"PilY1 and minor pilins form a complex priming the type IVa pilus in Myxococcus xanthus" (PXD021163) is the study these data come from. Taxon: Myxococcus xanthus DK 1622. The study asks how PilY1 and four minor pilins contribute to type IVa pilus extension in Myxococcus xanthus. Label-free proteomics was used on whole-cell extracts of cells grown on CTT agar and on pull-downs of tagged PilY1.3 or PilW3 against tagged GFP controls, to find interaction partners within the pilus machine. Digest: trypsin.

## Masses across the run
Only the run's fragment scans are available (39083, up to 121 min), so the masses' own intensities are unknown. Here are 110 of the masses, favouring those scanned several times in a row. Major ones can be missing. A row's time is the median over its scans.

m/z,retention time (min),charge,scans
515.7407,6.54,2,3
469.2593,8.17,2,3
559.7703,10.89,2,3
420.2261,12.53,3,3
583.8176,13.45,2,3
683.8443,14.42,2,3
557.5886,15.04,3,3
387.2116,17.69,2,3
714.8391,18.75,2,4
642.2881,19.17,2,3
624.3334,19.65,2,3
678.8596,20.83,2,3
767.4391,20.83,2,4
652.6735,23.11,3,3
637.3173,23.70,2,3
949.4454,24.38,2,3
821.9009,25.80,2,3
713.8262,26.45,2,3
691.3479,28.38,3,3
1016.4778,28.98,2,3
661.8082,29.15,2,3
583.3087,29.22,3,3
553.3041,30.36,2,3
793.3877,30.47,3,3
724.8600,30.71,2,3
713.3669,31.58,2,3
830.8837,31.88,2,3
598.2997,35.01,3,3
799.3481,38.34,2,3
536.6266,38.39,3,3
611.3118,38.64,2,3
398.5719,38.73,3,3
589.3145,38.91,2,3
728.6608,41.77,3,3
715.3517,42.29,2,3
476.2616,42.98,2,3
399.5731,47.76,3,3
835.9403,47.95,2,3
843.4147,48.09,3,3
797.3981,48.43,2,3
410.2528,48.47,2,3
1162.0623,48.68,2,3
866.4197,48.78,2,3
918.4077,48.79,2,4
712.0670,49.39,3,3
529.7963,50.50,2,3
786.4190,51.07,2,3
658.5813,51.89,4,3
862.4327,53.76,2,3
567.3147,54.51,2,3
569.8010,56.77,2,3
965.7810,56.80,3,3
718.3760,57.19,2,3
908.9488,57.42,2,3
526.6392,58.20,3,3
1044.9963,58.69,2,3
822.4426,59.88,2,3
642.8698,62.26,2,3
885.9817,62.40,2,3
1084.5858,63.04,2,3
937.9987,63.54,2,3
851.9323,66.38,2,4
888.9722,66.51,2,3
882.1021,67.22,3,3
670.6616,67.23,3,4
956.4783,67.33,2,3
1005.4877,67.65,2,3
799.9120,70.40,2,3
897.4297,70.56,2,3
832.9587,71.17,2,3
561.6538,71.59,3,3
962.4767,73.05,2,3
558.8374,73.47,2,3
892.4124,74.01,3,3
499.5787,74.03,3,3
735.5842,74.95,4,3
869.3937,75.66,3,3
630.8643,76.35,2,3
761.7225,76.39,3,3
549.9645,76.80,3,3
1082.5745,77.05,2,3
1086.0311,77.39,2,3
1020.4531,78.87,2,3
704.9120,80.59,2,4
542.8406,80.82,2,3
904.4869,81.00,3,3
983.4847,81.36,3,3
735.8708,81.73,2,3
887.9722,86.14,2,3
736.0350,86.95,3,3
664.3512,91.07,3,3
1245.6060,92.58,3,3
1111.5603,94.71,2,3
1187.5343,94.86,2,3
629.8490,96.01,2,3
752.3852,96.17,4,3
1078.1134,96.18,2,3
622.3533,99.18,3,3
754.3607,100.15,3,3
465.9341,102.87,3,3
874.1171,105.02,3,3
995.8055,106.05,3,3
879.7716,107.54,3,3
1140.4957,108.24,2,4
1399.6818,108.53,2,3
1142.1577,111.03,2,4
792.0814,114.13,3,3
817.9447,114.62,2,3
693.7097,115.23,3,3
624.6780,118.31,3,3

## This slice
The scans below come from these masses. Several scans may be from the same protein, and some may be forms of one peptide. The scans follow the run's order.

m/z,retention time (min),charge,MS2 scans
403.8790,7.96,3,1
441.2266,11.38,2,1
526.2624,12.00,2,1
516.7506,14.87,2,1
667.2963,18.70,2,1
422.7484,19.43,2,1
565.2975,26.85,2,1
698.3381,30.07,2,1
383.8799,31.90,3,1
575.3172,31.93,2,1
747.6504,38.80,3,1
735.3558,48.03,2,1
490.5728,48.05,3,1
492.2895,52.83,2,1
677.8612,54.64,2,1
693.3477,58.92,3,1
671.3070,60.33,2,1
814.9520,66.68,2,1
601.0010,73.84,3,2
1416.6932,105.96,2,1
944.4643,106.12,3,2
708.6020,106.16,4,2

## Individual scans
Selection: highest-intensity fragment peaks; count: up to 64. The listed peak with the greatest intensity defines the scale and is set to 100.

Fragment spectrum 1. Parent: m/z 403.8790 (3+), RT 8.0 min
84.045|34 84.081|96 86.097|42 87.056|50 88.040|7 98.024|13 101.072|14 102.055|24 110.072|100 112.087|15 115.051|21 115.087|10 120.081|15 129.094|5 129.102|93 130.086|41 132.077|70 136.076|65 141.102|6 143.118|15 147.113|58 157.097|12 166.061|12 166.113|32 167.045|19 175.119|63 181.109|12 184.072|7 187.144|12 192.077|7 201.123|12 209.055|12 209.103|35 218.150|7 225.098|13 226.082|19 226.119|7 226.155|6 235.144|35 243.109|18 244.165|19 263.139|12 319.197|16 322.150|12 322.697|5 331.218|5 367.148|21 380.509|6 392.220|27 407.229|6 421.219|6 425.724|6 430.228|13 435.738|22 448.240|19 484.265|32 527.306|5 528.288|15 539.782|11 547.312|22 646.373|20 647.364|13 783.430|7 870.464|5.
Candidates: {"NQPSHVVETAK": 0.99}
Peak identities: {"110.07": "immonium H", "84.08": "immonium K-NH3", "129.10": "y_1-H2O+", "147.11": "y_1+", "87.06": "a_1+", "130.09": "y_1-NH3+", "84.05": "immonium E-H2O", "484.27": "y_9++", "392.22": "y_7++", "102.06": "immonium E", "435.74": "y_8++", "547.31": "y_5+", "646.37": "y_6+", "448.24": "y_4+", "226.08": "b_2-NH3+", "243.11": "b_2+", "319.20": "y_3+", "101.07": "immonium Q", "430.23": "y_4-H2O+", "225.10": "b_2-H2O+", "322.15": "b_3-H2O+", "201.12": "y_2-NH3+", "539.78": "y_10-NH3++", "783.43": "y_7+", "218.15": "y_2+", "421.22": "internal PSHV", "870.46": "y_8+"}

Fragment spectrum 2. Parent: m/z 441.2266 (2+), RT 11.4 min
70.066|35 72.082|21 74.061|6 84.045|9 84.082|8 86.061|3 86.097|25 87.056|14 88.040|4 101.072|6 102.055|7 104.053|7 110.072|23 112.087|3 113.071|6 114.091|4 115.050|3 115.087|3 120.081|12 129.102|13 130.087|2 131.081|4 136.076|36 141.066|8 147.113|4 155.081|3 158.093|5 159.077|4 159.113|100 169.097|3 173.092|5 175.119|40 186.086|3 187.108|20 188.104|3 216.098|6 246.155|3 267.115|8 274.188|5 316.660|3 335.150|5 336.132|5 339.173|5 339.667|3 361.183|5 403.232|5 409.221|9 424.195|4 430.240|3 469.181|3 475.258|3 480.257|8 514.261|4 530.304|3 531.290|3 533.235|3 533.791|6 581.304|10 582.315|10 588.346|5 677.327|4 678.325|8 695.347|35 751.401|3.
Candidates: {"SVNTAYAR": 0.99}
Peak identities: {"159.11": "a_2+", "175.12": "y_1+", "136.08": "immonium Y", "695.35": "y_6+", "72.08": "immonium V", "187.11": "b_2+", "87.06": "immonium N", "581.30": "y_5+", "409.22": "y_3+", "480.26": "y_4+", "678.33": "y_6-NH3+", "74.06": "immonium T", "216.10": "internal NT", "158.09": "y_1-NH3+", "173.09": "internal TA", "339.17": "y_6-H2O++", "112.09": "immonium R-NH3", "188.10": "internal NT-CO", "339.67": "y_6-NH3++", "155.08": "internal TA-H2O", "246.16": "y_2+", "169.10": "b_2-H2O+"}

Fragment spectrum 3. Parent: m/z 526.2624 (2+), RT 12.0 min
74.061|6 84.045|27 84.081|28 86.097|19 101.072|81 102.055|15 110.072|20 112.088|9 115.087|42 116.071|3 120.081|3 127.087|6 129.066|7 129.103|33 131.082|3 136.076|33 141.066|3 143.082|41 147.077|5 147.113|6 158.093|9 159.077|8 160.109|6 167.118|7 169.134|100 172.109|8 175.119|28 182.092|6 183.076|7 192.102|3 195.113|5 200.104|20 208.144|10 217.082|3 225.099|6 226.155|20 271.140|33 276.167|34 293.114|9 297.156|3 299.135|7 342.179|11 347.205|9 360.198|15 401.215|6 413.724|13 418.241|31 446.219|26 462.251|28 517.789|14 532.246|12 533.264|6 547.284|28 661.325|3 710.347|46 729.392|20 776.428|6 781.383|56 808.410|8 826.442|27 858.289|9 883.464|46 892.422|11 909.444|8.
Candidates: {"AAQAYEAATR": 0.99}
Peak identities: {"101.07": "immonium Q", "781.38": "y_7+", "710.35": "y_6+", "115.09": "a_2+", "143.08": "b_2+", "276.17": "y_2+", "136.08": "immonium Y", "271.14": "b_3+", "418.24": "y_4+", "175.12": "y_1+", "547.28": "y_5+", "84.05": "immonium E-H2O", "446.22": "y_8-H2O++", "102.06": "immonium E", "342.18": "b_4+", "892.42": "y_8-NH3+", "347.21": "y_3+", "158.09": "y_1-NH3+", "112.09": "immonium R-NH3", "909.44": "y_8+", "401.22": "y_4-NH3+", "74.06": "immonium T"}

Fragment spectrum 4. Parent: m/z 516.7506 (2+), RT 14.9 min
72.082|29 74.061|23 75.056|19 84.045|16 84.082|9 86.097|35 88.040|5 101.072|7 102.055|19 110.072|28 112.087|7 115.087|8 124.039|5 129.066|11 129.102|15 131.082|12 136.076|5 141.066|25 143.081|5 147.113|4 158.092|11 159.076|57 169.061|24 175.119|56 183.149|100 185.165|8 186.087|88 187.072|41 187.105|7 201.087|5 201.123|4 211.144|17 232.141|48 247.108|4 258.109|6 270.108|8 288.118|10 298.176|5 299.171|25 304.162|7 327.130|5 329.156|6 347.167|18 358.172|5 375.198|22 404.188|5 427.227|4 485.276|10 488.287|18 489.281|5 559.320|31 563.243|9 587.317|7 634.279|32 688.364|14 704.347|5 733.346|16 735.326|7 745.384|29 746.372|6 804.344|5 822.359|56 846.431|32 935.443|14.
Candidates: {"GETGEALAER": 0.99}
Peak identities: {"159.08": "a_2+", "175.12": "y_1+", "187.07": "b_2+", "86.10": "immonium L/I", "846.43": "y_8+", "559.32": "y_5+", "745.38": "y_7+", "169.06": "b_2-H2O+", "74.06": "immonium T", "375.20": "y_3+", "102.06": "immonium E", "488.29": "y_4+", "84.05": "immonium E-H2O", "688.36": "y_6+", "158.09": "y_1-NH3+", "288.12": "b_3+", "270.11": "b_3-H2O+", "112.09": "immonium R-NH3", "304.16": "y_2+", "258.11": "internal GEA", "358.17": "y_3-NH3+", "327.13": "b_4-H2O+"}

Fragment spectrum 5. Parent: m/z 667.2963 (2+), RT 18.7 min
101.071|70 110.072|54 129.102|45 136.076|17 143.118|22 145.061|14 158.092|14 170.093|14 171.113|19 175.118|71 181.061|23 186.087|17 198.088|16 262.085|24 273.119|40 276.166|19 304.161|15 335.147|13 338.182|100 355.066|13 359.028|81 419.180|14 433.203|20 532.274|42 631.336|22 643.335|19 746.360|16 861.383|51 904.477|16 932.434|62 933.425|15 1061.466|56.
Candidates: {"SGQEADDVVEER": 0.99}
Peak identities: {"175.12": "y_1+", "101.07": "immonium Q", "932.43": "y_8+", "1061.47": "y_9+", "861.38": "y_7+", "532.27": "y_4+", "273.12": "b_3+", "631.34": "y_5+", "433.20": "y_3+", "186.09": "internal GQ", "746.36": "y_6+", "304.16": "y_2+", "145.06": "b_2+", "158.09": "y_1-NH3+"}

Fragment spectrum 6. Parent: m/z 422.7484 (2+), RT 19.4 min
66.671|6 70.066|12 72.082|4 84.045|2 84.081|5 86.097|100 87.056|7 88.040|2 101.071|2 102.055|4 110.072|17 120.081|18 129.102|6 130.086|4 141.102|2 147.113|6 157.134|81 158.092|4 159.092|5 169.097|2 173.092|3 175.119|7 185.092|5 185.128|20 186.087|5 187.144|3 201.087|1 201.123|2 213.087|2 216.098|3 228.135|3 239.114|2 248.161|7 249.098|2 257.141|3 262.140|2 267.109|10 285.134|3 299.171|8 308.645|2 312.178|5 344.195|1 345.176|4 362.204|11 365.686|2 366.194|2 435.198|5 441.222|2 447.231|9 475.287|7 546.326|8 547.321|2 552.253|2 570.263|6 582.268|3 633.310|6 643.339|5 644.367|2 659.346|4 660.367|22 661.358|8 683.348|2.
Candidates: {"ALNALNTK": 0.99}
Peak identities: {"86.10": "immonium L/I", "157.13": "a_2+", "660.37": "y_6+", "185.13": "b_2+", "362.20": "y_3+", "546.33": "y_5+", "299.17": "b_3+", "87.06": "immonium N", "475.29": "y_4+", "248.16": "y_2+", "129.10": "y_1-H2O+", "147.11": "y_1+", "643.34": "y_6-NH3+", "84.08": "immonium K-NH3", "186.09": "internal NA", "158.09": "internal NA-CO", "345.18": "y_3-NH3+", "130.09": "y_1-NH3+", "228.14": "internal LN", "216.10": "internal NT", "344.20": "y_3-H2O+"}
Probable co-eluting peptide: HEPAFIEEHR, 3+, precursor 422.21. Ions: y_1+ 175.12, b_2+ 267.11, y_2+ 312.18, b_4+ 435.20, y_3+ 441.22, y_4+ 570.26, b_5+ 582.27, y_5+ 683.35

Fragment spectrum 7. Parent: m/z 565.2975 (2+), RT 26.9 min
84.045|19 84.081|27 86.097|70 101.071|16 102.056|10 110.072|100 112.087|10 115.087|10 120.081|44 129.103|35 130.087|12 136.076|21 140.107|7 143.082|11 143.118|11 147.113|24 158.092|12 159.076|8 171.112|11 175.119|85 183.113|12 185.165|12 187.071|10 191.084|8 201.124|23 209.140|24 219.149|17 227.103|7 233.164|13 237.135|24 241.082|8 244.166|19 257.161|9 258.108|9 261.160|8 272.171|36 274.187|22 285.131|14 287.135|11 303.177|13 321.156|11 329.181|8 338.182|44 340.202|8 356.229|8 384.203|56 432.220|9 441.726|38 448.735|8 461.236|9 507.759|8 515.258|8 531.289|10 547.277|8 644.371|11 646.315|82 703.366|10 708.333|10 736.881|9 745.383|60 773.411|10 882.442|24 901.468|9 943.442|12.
Candidates: {"EVQELVEQR": 0.98}
Peak identities: {"175.12": "y_1+", "86.10": "immonium L/I", "201.12": "a_2+", "84.05": "immonium E-H2O", "101.07": "immonium Q", "303.18": "y_2+", "158.09": "y_1-NH3+", "644.37": "y_5+", "531.29": "y_4+", "112.09": "immonium R-NH3", "773.41": "y_6+", "102.06": "a_1+", "901.47": "y_7+", "432.22": "y_3+", "329.18": "a_3+"}
Probable co-eluting peptide: VFHVGGEEVR, 2+, precursor 564.79. Ions: y_2+ 274.19, b_3+ 384.20, y_6+ 646.32, y_7+ 745.38, y_8+ 882.44

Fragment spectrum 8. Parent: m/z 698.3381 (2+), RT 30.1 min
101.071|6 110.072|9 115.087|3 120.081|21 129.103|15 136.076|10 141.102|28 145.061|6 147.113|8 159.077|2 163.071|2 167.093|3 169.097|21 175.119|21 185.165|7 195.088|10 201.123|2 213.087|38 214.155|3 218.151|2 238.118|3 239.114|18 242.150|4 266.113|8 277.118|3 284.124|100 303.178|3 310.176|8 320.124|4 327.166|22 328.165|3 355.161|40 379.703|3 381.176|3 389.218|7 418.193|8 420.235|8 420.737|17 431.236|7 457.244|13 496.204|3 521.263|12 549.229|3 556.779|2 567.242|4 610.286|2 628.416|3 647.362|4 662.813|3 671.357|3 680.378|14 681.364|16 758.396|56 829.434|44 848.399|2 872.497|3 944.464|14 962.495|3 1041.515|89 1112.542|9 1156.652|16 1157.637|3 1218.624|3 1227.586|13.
Candidates: {"APDAPDAPMVQQR": 0.99}
Peak identities: {"284.12": "b_3+", "1041.52": "y_9+", "758.40": "y_6+", "829.43": "y_7+", "355.16": "b_4+", "213.09": "internal PD", "141.10": "a_2+", "327.17": "a_4+", "175.12": "y_1+", "169.10": "b_2+", "944.46": "y_8+", "1227.59": "y_11+", "521.26": "y_9++", "1112.54": "y_10+", "266.11": "b_3-H2O+", "431.24": "y_3+", "101.07": "immonium Q", "567.24": "b_6+", "381.18": "internal PDAP", "303.18": "y_2+", "662.81": "y_12++", "549.23": "b_6-H2O+", "496.20": "internal PDAPD", "379.70": "y_6++", "556.78": "y_10++"}

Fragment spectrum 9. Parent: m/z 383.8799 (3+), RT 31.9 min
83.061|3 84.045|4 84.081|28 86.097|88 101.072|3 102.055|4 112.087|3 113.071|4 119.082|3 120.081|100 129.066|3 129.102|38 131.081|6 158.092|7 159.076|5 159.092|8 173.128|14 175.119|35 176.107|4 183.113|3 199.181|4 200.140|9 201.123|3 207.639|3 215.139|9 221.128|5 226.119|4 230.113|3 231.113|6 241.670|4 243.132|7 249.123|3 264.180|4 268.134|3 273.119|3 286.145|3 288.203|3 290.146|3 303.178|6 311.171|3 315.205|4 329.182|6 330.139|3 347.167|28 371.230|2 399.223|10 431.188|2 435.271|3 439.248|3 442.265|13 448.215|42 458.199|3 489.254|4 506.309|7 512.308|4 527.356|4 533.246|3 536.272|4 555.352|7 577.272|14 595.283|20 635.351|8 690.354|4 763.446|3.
Candidates: {"AKELIFTGDR": 0.99}
Peak identities: {"120.08": "immonium F", "86.10": "immonium L/I", "448.22": "y_4+", "175.12": "y_1+", "84.08": "immonium K-NH3", "347.17": "y_3+", "595.28": "y_5+", "577.27": "y_5-H2O+", "442.27": "b_4+", "215.14": "internal EL-CO", "200.14": "b_2+", "158.09": "y_1-NH3+", "243.13": "internal EL", "555.35": "b_5+", "329.18": "b_3+", "131.08": "internal TG-CO", "231.11": "internal FT-H2O", "159.08": "internal TG", "221.13": "internal FT-CO", "84.05": "immonium E-H2O", "690.35": "y_6-H2O+", "527.36": "a_5+", "102.06": "immonium E", "112.09": "immonium R-NH3", "183.11": "b_2-NH3+", "290.15": "y_2+", "249.12": "internal FT", "330.14": "y_3-NH3+", "273.12": "y_2-NH3+", "311.17": "b_3-H2O+", "371.23": "internal KEL", "431.19": "y_4-NH3+"}

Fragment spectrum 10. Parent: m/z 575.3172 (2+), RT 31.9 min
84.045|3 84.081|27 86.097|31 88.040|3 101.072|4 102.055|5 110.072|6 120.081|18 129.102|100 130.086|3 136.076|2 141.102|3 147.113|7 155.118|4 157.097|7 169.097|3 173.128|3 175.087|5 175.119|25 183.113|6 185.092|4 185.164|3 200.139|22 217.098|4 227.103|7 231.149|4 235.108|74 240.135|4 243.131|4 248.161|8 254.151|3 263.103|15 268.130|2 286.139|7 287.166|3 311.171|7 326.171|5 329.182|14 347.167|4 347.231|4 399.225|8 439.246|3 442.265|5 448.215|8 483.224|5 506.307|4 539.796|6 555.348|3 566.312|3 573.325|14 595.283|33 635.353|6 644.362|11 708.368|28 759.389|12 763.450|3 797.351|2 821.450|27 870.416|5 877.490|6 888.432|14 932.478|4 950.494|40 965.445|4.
Same neutral mass as scan 9, in a different charge state and at about the same time. Recurring here: that scan's b_2+, b_3+, b_4+, b_5+, y_1+, y_3+, y_4+ and y_5+.
Candidates: {"AKELIFTGDR": 0.99}
Peak identities: {"950.49": "y_8+", "595.28": "y_5+", "86.10": "immonium L/I", "708.37": "y_6+", "821.45": "y_7+", "84.08": "immonium K-NH3", "175.12": "y_1+", "200.14": "b_2+", "120.08": "immonium F", "329.18": "b_3+", "448.22": "y_4+", "311.17": "b_3-H2O+", "183.11": "b_2-NH3+", "539.80": "y_9++", "442.27": "b_4+", "102.06": "immonium E", "347.17": "y_3+", "932.48": "y_8-H2O+", "566.31": "p-H2O++", "84.05": "immonium E-H2O", "555.35": "b_5+", "88.04": "immonium D"}
Probable co-eluting peptide: DFEDAPEVTK, 2+, precursor 575.77. Ions: y_1+ 147.11, y_2+ 248.16, b_2+ 263.10, y_3+ 347.23, y_5+ 573.33, y_6+ 644.36, y_7+ 759.39, y_8+ 888.43

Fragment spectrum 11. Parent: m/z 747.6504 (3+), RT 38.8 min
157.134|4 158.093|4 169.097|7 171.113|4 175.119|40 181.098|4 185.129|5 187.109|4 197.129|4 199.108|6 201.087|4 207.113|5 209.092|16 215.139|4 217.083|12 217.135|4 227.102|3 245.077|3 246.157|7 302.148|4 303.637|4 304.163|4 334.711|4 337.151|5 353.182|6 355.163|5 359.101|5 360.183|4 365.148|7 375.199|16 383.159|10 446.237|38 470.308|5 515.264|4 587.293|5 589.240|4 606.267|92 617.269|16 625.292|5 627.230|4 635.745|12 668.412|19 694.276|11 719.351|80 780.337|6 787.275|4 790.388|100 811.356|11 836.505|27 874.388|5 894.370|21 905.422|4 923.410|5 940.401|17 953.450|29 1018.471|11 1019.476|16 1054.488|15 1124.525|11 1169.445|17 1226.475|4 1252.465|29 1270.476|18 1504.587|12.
Candidates: {"EPSSPHYNC[+57.0215]DTYALC[+57.0215]AAER": 0.99}
Peak identities: {"790.39": "y_7+", "606.27": "y_5+", "719.35": "y_6+", "175.12": "y_1+", "446.24": "y_4+", "953.45": "y_8+", "894.37": "b_8-H2O+", "1270.48": "b_11-H2O+", "209.09": "b_2-H2O+", "375.20": "y_3+", "617.27": "b_6-H2O+", "1504.59": "b_13-H2O+", "635.75": "b_11-H2O++", "217.08": "internal DT", "383.16": "b_4-H2O+", "780.34": "b_7-H2O+", "199.11": "a_2+", "185.13": "internal AL", "201.09": "internal AE", "589.24": "y_5-NH3+", "360.18": "y_6++", "303.64": "y_5++", "158.09": "y_1-NH3+", "304.16": "y_2+", "157.13": "internal AL-CO", "227.10": "b_2+"}

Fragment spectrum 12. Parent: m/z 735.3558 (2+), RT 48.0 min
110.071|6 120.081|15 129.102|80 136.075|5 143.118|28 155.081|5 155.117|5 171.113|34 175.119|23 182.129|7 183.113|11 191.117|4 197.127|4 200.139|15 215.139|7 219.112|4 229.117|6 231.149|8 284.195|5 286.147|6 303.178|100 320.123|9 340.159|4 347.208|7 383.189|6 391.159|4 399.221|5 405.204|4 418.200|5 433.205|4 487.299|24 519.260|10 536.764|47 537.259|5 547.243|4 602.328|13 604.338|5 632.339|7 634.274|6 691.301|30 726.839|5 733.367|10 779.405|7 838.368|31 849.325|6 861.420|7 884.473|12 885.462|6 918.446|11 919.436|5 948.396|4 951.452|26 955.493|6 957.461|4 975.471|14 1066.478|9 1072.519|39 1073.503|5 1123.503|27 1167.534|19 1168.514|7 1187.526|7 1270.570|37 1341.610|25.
Candidates: {"KAFGDLFGSEDQR": 0.99}
Peak identities: {"303.18": "y_2+", "1270.57": "y_11+", "838.37": "y_7+", "691.30": "y_6+", "1123.50": "y_10+", "951.45": "y_8+", "1341.61": "y_12+", "175.12": "y_1+", "1167.53": "b_11+", "200.14": "b_2+", "120.08": "immonium F", "183.11": "b_2-NH3+", "519.26": "b_5+", "320.12": "internal FGD", "1066.48": "y_9+", "632.34": "b_6+", "347.21": "b_3+", "182.13": "b_2-H2O+", "779.41": "b_7+", "286.15": "y_2-NH3+", "634.27": "y_5+", "229.12": "internal DL", "418.20": "y_3+", "726.84": "p-NH3++", "433.21": "internal FGDL", "219.11": "internal AF", "547.24": "y_4+", "391.16": "internal AFGD", "191.12": "internal AF-CO"}

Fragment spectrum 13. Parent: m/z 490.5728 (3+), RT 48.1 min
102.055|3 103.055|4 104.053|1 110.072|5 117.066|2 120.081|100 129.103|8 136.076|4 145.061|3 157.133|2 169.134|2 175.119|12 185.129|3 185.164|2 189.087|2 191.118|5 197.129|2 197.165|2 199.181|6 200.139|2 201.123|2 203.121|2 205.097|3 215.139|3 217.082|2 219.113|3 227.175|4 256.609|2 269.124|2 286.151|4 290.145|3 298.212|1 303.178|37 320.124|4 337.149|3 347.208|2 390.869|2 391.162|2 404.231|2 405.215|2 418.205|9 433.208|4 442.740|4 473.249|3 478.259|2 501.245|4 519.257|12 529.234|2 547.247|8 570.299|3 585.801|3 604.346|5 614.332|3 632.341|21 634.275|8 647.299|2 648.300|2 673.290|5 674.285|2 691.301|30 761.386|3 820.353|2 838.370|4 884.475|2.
Same neutral mass as scan 12, at another charge and at about the same time. The peaks in common include scan 12's b_6+, y_1+, y_2+, y_3+, y_4+, y_5+, y_6+ and y_7+.
Candidates: {"KAFGDLFGSEDQR": 0.99}
Peak identities: {"120.08": "immonium F", "303.18": "y_2+", "691.30": "y_6+", "632.34": "b_6+", "175.12": "y_1+", "519.26": "b_5+", "418.21": "y_3+", "547.25": "y_4+", "634.28": "y_5+", "673.29": "y_6-H2O+", "604.35": "a_6+", "191.12": "internal AF-CO", "320.12": "internal FGD", "286.15": "y_2-NH3+", "501.25": "b_5-H2O+", "838.37": "y_7+", "433.21": "internal FGDL", "102.06": "immonium E", "219.11": "internal AF", "145.06": "internal GS", "205.10": "internal FG", "337.15": "y_6-H2O++", "614.33": "b_6-H2O+", "648.30": "b_12++", "405.22": "internal LFGS", "529.23": "y_4-H2O+", "189.09": "internal SE-CO", "117.07": "internal GS-CO", "820.35": "y_7-H2O+", "391.16": "internal AFGD", "347.21": "b_3+", "217.08": "internal SE", "404.23": "b_4+", "200.14": "b_2+"}

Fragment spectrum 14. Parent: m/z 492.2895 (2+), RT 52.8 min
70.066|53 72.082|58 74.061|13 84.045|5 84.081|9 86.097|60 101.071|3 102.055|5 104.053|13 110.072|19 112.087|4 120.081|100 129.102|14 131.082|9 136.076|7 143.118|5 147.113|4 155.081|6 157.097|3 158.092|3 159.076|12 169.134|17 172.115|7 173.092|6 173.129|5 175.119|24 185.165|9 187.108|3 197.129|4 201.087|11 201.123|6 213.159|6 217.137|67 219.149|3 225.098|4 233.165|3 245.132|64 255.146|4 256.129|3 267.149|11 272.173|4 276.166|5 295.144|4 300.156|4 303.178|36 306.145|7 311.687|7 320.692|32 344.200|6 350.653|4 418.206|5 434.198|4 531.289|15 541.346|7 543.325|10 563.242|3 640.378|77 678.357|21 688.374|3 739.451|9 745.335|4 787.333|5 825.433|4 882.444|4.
Candidates: {"MLVPGTLPR": 0.99}
Peak identities: {"640.38": "y_6+", "217.14": "a_2+", "245.13": "b_2+", "86.10": "immonium L/I", "72.08": "immonium V", "70.07": "immonium P", "320.69": "y_6++", "175.12": "y_1+", "169.13": "internal VP-CO", "74.06": "immonium T", "104.05": "immonium M", "543.33": "y_5+", "739.45": "y_7+", "185.17": "internal LV-CO", "311.69": "y_6-H2O++", "213.16": "internal LV", "344.20": "b_3+", "155.08": "internal PG", "112.09": "immonium R-NH3", "197.13": "internal VP", "272.17": "y_2+", "255.15": "y_2-NH3+", "256.13": "internal PGT", "158.09": "y_1-NH3+"}
Probable co-eluting peptide: TGFFLDQR, 2+, precursor 492.25. Ions: b_2+ 159.08, y_2+ 303.18, b_3+ 306.15, y_3+ 418.21, y_4+ 531.29, y_5+ 678.36, y_7+ 882.44

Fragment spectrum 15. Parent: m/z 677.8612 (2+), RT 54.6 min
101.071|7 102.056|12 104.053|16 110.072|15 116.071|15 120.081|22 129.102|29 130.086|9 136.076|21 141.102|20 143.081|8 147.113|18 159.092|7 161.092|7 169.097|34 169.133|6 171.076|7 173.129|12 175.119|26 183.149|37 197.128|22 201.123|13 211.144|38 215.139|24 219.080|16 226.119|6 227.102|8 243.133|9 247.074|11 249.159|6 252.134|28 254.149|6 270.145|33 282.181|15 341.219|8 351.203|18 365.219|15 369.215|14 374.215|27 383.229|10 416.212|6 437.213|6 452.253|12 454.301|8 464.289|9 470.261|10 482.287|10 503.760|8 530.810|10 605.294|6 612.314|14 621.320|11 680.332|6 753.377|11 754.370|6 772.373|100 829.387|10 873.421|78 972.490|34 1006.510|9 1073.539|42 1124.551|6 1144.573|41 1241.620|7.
Candidates: {"LPATVTPWDQAR": 0.99}
Peak identities: {"772.37": "y_6+", "873.42": "y_7+", "1073.54": "y_9+", "1144.57": "y_10+", "211.14": "b_2+", "183.15": "a_2+", "169.10": "internal PA", "972.49": "y_8+", "270.15": "internal PAT", "252.13": "internal PAT-H2O", "374.22": "y_3+", "175.12": "y_1+", "141.10": "internal PA-CO", "282.18": "b_3+", "365.22": "b_4-H2O+", "612.31": "y_11-H2O++", "369.22": "internal PATV", "201.12": "internal TV", "173.13": "internal TV-CO", "621.32": "y_11++", "470.26": "internal PATVT", "383.23": "b_4+", "464.29": "b_5-H2O+", "101.07": "immonium Q", "159.09": "immonium W", "1241.62": "y_11+", "437.21": "y_7++", "754.37": "y_6-H2O+"}

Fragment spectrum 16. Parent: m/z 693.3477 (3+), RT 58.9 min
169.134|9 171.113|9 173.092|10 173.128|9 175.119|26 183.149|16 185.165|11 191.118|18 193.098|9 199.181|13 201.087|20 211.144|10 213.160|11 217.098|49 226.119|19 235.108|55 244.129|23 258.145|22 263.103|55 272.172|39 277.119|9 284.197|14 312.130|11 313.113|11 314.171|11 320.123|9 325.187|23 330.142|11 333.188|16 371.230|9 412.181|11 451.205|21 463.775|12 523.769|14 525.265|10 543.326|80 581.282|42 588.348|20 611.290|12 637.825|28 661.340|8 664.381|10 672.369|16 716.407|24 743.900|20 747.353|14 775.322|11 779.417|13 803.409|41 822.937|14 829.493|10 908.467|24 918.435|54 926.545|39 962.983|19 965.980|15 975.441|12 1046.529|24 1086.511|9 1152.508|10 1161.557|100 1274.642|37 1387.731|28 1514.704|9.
Candidates: {"GANHAPQAFEEPLQSVAGVR": 0.90}
Peak identities: {"926.55": "y_9+", "175.12": "y_1+", "716.41": "y_7+", "451.21": "b_5+", "588.35": "y_6+", "747.35": "b_8+", "463.78": "y_9++", "1152.51": "b_11+", "829.49": "y_8+"}
Probable co-eluting peptide: FDGNSAVLINKDMEPIGTR, 3+, precursor 693.02. Ions: b_2+ 263.10, b_3+ 320.12, y_3+ 333.19, y_5+ 543.33, y_6+ 672.37, y_7+ 803.41, y_8+ 918.44, y_9+ 1046.53, b_12+ 1274.64

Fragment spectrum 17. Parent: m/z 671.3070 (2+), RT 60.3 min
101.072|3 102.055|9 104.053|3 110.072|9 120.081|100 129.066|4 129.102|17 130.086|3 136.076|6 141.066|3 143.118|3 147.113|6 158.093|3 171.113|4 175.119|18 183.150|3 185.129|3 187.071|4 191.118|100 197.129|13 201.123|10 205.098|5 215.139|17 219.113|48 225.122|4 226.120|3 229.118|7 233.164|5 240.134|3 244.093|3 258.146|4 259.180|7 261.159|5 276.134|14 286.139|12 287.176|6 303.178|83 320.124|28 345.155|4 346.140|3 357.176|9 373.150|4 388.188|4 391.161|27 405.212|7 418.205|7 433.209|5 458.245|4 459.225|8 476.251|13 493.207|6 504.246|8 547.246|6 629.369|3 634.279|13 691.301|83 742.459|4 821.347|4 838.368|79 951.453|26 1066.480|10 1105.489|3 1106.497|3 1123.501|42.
Against scan 13, this peptide measures about 128.10 Da lighter. Recurring here: that scan's y_1+, y_2+, y_3+, y_4+, y_5+, y_6+ and y_7+. Moved by the same mass: that scan's b_3+ to 219.11 (b_2+ here), b_4+ to 276.13 (b_3+ here), b_5+ to 391.16 (b_4+ here), b_6+ to 504.25 (b_5+ here).
Candidates: {"AFGDLFGSEDQR": 0.99}
Peak identities: {"191.12": "a_2+", "120.08": "immonium F", "691.30": "y_6+", "303.18": "y_2+", "838.37": "y_7+", "219.11": "b_2+", "1123.50": "y_10+", "320.12": "internal FGD", "391.16": "b_4+", "951.45": "y_8+", "175.12": "y_1+", "276.13": "b_3+", "476.25": "a_5+", "634.28": "y_5+", "286.14": "internal GDL", "201.12": "internal DL-CO", "1066.48": "y_9+", "102.06": "immonium E", "504.25": "b_5+", "229.12": "internal DL", "418.21": "y_3+", "405.21": "internal LFGS", "547.25": "y_4+", "233.16": "internal LF-CO", "261.16": "internal LF", "205.10": "internal FG", "433.21": "internal FGDL", "373.15": "b_4-H2O+", "821.35": "y_7-NH3+", "101.07": "immonium Q", "158.09": "y_1-NH3+", "244.09": "internal DQ", "1106.50": "y_10-H2O+ 13C", "1105.49": "y_10-H2O+"}

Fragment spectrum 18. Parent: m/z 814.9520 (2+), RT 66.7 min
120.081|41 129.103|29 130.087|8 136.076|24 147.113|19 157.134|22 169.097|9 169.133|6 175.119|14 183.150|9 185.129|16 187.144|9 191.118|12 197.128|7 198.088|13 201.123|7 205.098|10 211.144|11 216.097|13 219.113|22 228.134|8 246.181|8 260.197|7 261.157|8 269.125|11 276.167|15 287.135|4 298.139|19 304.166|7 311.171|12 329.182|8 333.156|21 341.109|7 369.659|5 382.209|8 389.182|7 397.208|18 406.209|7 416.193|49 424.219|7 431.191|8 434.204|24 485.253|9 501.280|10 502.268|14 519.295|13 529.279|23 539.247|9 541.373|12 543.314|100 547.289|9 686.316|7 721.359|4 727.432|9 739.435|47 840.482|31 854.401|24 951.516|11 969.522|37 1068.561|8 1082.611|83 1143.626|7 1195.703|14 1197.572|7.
Candidates: {"FANTIIETPVPAEVK": 0.99}
Peak identities: {"543.31": "y_5+", "1082.61": "y_10+", "416.19": "b_4-H2O+", "739.44": "y_7+", "120.08": "immonium F", "969.52": "y_9+", "840.48": "y_8+", "129.10": "y_1-H2O+", "434.20": "b_4+", "529.28": "b_5-H2O+", "219.11": "b_2+", "333.16": "b_3+", "147.11": "y_1+", "298.14": "internal PAE", "397.21": "internal VPAE", "1195.70": "y_11+", "216.10": "internal NT", "198.09": "internal NT-H2O", "519.30": "a_5+", "311.17": "internal NTI-H2O", "191.12": "a_2+", "951.52": "y_9-H2O+", "269.13": "internal ANT-H2O", "547.29": "b_5+", "169.10": "internal PA", "329.18": "internal NTI", "246.18": "y_2+", "130.09": "y_1-NH3+", "197.13": "internal PV", "406.21": "a_4+", "169.13": "internal PV-CO", "287.14": "internal ANT"}

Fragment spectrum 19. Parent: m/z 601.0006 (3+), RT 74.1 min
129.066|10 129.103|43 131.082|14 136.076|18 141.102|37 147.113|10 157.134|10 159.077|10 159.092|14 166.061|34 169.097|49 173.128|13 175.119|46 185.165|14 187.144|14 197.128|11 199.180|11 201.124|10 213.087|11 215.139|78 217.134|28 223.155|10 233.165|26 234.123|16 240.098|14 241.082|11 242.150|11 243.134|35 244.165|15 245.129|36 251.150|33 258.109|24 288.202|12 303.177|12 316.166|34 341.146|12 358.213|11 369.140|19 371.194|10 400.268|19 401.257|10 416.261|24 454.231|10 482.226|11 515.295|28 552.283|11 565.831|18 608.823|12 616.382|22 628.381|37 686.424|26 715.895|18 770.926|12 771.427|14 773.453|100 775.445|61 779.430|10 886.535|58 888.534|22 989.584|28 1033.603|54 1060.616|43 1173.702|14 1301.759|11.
Candidates: {"LEQEGAIATLFIDRPK": 0.99}
Peak identities: {"215.14": "a_2+", "775.45": "y_6+", "129.10": "y_1-H2O+", "1060.62": "y_9+", "628.38": "y_5+", "243.13": "b_2+", "989.58": "y_8+", "515.30": "y_4+", "258.11": "internal EGA", "888.53": "y_7+", "400.27": "y_3+", "244.17": "y_2+", "240.10": "internal EGA-H2O", "1173.70": "y_10+", "771.43": "y_14-NH3++", "770.93": "y_14-H2O++", "482.23": "b_4-H2O+", "242.15": "internal GAI", "1301.76": "y_12+", "147.11": "y_1+", "371.19": "b_3+"}

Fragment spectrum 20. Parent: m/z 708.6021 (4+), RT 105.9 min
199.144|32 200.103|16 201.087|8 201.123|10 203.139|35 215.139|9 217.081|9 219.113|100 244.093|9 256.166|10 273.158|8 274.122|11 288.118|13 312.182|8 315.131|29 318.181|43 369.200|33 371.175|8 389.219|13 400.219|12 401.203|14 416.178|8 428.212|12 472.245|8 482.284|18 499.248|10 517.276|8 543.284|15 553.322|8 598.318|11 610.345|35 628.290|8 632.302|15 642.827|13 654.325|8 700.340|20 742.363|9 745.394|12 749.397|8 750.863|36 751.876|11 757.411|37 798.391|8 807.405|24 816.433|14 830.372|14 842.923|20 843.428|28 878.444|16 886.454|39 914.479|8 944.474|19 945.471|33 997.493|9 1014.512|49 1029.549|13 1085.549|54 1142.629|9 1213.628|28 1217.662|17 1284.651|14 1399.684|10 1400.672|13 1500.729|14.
Candidates: {"AFVAGADIAEMAALTDAQAQEFGALGHR": 0.99}
Peak identities: {"219.11": "b_2+", "1085.55": "y_10+", "1014.51": "y_9+", "318.18": "b_3+", "886.45": "y_8+", "757.41": "y_7+", "750.86": "y_14++", "610.35": "y_6+", "945.47": "b_10+", "369.20": "y_3+", "315.13": "internal DAQ", "843.43": "y_16++ 13C", "807.41": "y_15++", "700.34": "y_13++", "842.92": "y_16++", "482.28": "y_4+", "878.44": "y_17++", "200.10": "internal AQ", "632.30": "b_7+", "543.28": "y_10++", "1500.73": "y_14+", "1284.65": "y_12+", "816.43": "b_9+", "401.20": "internal ALTD", "288.12": "internal TDA", "389.22": "b_4+", "642.83": "y_12++", "745.39": "b_8+", "274.12": "internal MAA", "256.17": "internal AAL", "499.25": "y_9-NH3++", "1399.68": "y_13+", "215.14": "internal LT", "244.09": "internal GAD", "217.08": "internal TD", "997.49": "y_9-NH3+", "201.09": "internal AE", "312.18": "y_2+", "798.39": "y_15-H2O++", "553.32": "y_5+", "416.18": "internal TDAQ", "517.28": "b_6+"}

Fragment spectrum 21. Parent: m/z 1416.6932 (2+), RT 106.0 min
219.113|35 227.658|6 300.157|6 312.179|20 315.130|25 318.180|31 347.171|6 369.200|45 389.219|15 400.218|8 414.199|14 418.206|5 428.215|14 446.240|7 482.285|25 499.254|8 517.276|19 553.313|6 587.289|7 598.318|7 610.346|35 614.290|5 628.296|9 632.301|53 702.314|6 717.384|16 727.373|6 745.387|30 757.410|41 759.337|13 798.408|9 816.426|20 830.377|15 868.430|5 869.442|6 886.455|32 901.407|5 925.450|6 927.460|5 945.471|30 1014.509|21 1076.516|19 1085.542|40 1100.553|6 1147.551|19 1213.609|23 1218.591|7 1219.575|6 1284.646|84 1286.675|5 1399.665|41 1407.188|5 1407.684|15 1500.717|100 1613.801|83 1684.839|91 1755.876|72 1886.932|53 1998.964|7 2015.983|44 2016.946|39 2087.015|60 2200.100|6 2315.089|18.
Candidates: {"AFVAGADIAEMAALTDAQAQEFGALGHR via the M+1 peak": 0.99}
Peak identities: {"1500.72": "y_14+", "1684.84": "y_16+", "1284.65": "y_12+", "1613.80": "y_15+", "1755.88": "y_17+", "2087.02": "y_20+", "632.30": "b_7+", "1886.93": "y_18+", "369.20": "y_3+", "2015.98": "y_19+", "1399.67": "y_13+", "757.41": "y_7+", "1085.54": "y_10+", "610.35": "y_6+", "219.11": "b_2+", "886.46": "y_8+", "318.18": "b_3+", "745.39": "b_8+", "945.47": "b_10+", "315.13": "internal DAQ", "482.29": "y_4+", "1213.61": "y_11+", "1014.51": "y_9+", "312.18": "y_2+", "816.43": "b_9+", "1076.52": "b_11+", "517.28": "b_6+", "1147.55": "b_12+", "2315.09": "y_22+", "389.22": "b_4+", "1407.68": "p-NH3++", "798.41": "b_9-H2O+", "1998.96": "y_19-NH3+", "1218.59": "b_13+", "446.24": "b_5+", "869.44": "y_8-NH3+", "300.16": "internal ADI", "2200.10": "y_21+", "553.31": "y_5+", "727.37": "b_8-H2O+", "1100.55": "y_21++", "1407.19": "p-H2O++", "868.43": "y_8-H2O+", "927.46": "b_10-H2O+", "614.29": "b_7-H2O+"}

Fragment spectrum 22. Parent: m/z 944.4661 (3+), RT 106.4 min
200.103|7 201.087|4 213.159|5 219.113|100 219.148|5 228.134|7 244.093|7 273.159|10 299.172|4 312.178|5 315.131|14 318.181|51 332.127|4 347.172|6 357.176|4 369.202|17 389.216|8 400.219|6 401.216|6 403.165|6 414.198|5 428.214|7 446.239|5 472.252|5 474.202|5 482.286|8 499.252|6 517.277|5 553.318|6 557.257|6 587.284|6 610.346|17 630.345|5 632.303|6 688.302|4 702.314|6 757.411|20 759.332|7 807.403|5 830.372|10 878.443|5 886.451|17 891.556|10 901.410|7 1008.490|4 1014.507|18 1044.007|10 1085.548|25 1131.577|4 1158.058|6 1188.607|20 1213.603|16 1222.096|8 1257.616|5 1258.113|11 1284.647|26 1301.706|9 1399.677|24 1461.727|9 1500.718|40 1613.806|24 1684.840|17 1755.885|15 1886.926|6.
Same neutral mass as scan 20, at another charge and at about the same time. Recurring here: scan 20's y_8+, y_9+, y_10+, y_12+, y_13+, y_14+, y_15++ and y_17++.
Candidates: {"AFVAGADIAEMAALTDAQAQEFGALGHR": 0.99}
Peak identities: {"219.11": "b_2+", "318.18": "b_3+", "1500.72": "y_14+", "1284.65": "y_12+", "1085.55": "y_10+", "1399.68": "y_13+", "1613.81": "y_15+", "757.41": "y_7+", "1014.51": "y_9+", "1684.84": "y_16+", "369.20": "y_3+", "610.35": "y_6+", "886.45": "y_8+", "1213.60": "y_11+", "1755.89": "y_17+", "315.13": "internal DAQ", "1258.11": "y_25++ 13C", "1044.01": "y_20++", "1222.10": "y_24++", "482.29": "y_4+", "389.22": "b_4+", "200.10": "internal AQ", "244.09": "internal GAD", "228.13": "internal VAG", "632.30": "b_7+", "499.25": "y_9-NH3++", "403.17": "internal AEMA", "1886.93": "y_18+", "553.32": "y_5+", "1158.06": "y_22++", "446.24": "b_5+", "807.40": "y_15++", "1257.62": "y_25++", "878.44": "y_17++", "312.18": "y_2+", "517.28": "b_6+", "201.09": "internal AE", "1008.49": "y_19++", "299.17": "internal VAGA", "357.18": "internal GADI", "332.13": "internal AEM"}

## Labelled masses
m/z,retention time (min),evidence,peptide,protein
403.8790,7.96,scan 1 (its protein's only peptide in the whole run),NQPSHVVETAK,"Hydrolase, TatD family (Q1D8K0) (rests on one peptide)"
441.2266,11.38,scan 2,SVNTAYAR,Tetratricopeptide repeat protein (Q1DB07)
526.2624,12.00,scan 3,AAQAYEAATR,Tetratricopeptide repeat protein (Q1DB07)
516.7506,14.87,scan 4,GETGEALAER,AMP-binding protein (Q1CXX0)
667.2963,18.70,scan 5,SGQEADDVVEER,AMP-binding protein (Q1CXX0)
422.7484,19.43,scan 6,ALNALNTK,crt
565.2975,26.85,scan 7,EVQELVEQR,Tetratricopeptide repeat protein (Q1DB07)
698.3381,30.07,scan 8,APDAPDAPMVQQR,Tetratricopeptide repeat protein (Q1DB07)
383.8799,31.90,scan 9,AKELIFTGDR,crt
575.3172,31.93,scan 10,AKELIFTGDR,crt
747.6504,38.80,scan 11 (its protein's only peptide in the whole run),EPSSPHYNC[+57.0215]DTYALC[+57.0215]AAER,Amidohydrolase family protein (Q1DCI7) (rests on one peptide)
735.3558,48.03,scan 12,KAFGDLFGSEDQR,crt
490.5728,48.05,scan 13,KAFGDLFGSEDQR,crt
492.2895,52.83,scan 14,MLVPGTLPR,AMP-binding protein (Q1CXX0)
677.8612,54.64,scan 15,LPATVTPWDQAR,metXA
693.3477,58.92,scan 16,GANHAPQAFEEPLQSVAGVR,AMP-binding protein (Q1CXX0)
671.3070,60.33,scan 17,AFGDLFGSEDQR,crt
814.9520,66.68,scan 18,FANTIIETPVPAEVK,Tetratricopeptide repeat protein (Q1DB07)
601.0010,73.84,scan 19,LEQEGAIATLFIDRPK,crt
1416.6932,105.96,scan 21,AFVAGADIAEMAALTDAQAQEFGALGHR via the M+1 peak,crt
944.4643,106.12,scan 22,AFVAGADIAEMAALTDAQAQEFGALGHR,crt
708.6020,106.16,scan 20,AFVAGADIAEMAALTDAQAQEFGALGHR,crt

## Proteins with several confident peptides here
- Scans 2, 3, 7, 8 and 18: 5 peptides of Tetratricopeptide repeat protein (MXAN_1922, Q1DB07). These scans cover residues 64-72, 250-259, 380-392, 961-968 and 992-1006 of its 1111 residues.
- Scans 4, 5, 14 and 16: 4 peptides of AMP-binding protein (MXAN_6636, Q1CXX0). These scans cover residues 392-401, 461-480, 506-517 and 535-543 of its 592 residues.
- Scans 6, 9, 10, 12, 13, 17, 19, 20, 21 and 22: 6 peptides of 3-hydroxybutyryl-CoA dehydratase (crt, Q1D5U2). These scans cover residues 8-31, 59-86, 156-165 and 229-241 of its 258 residues.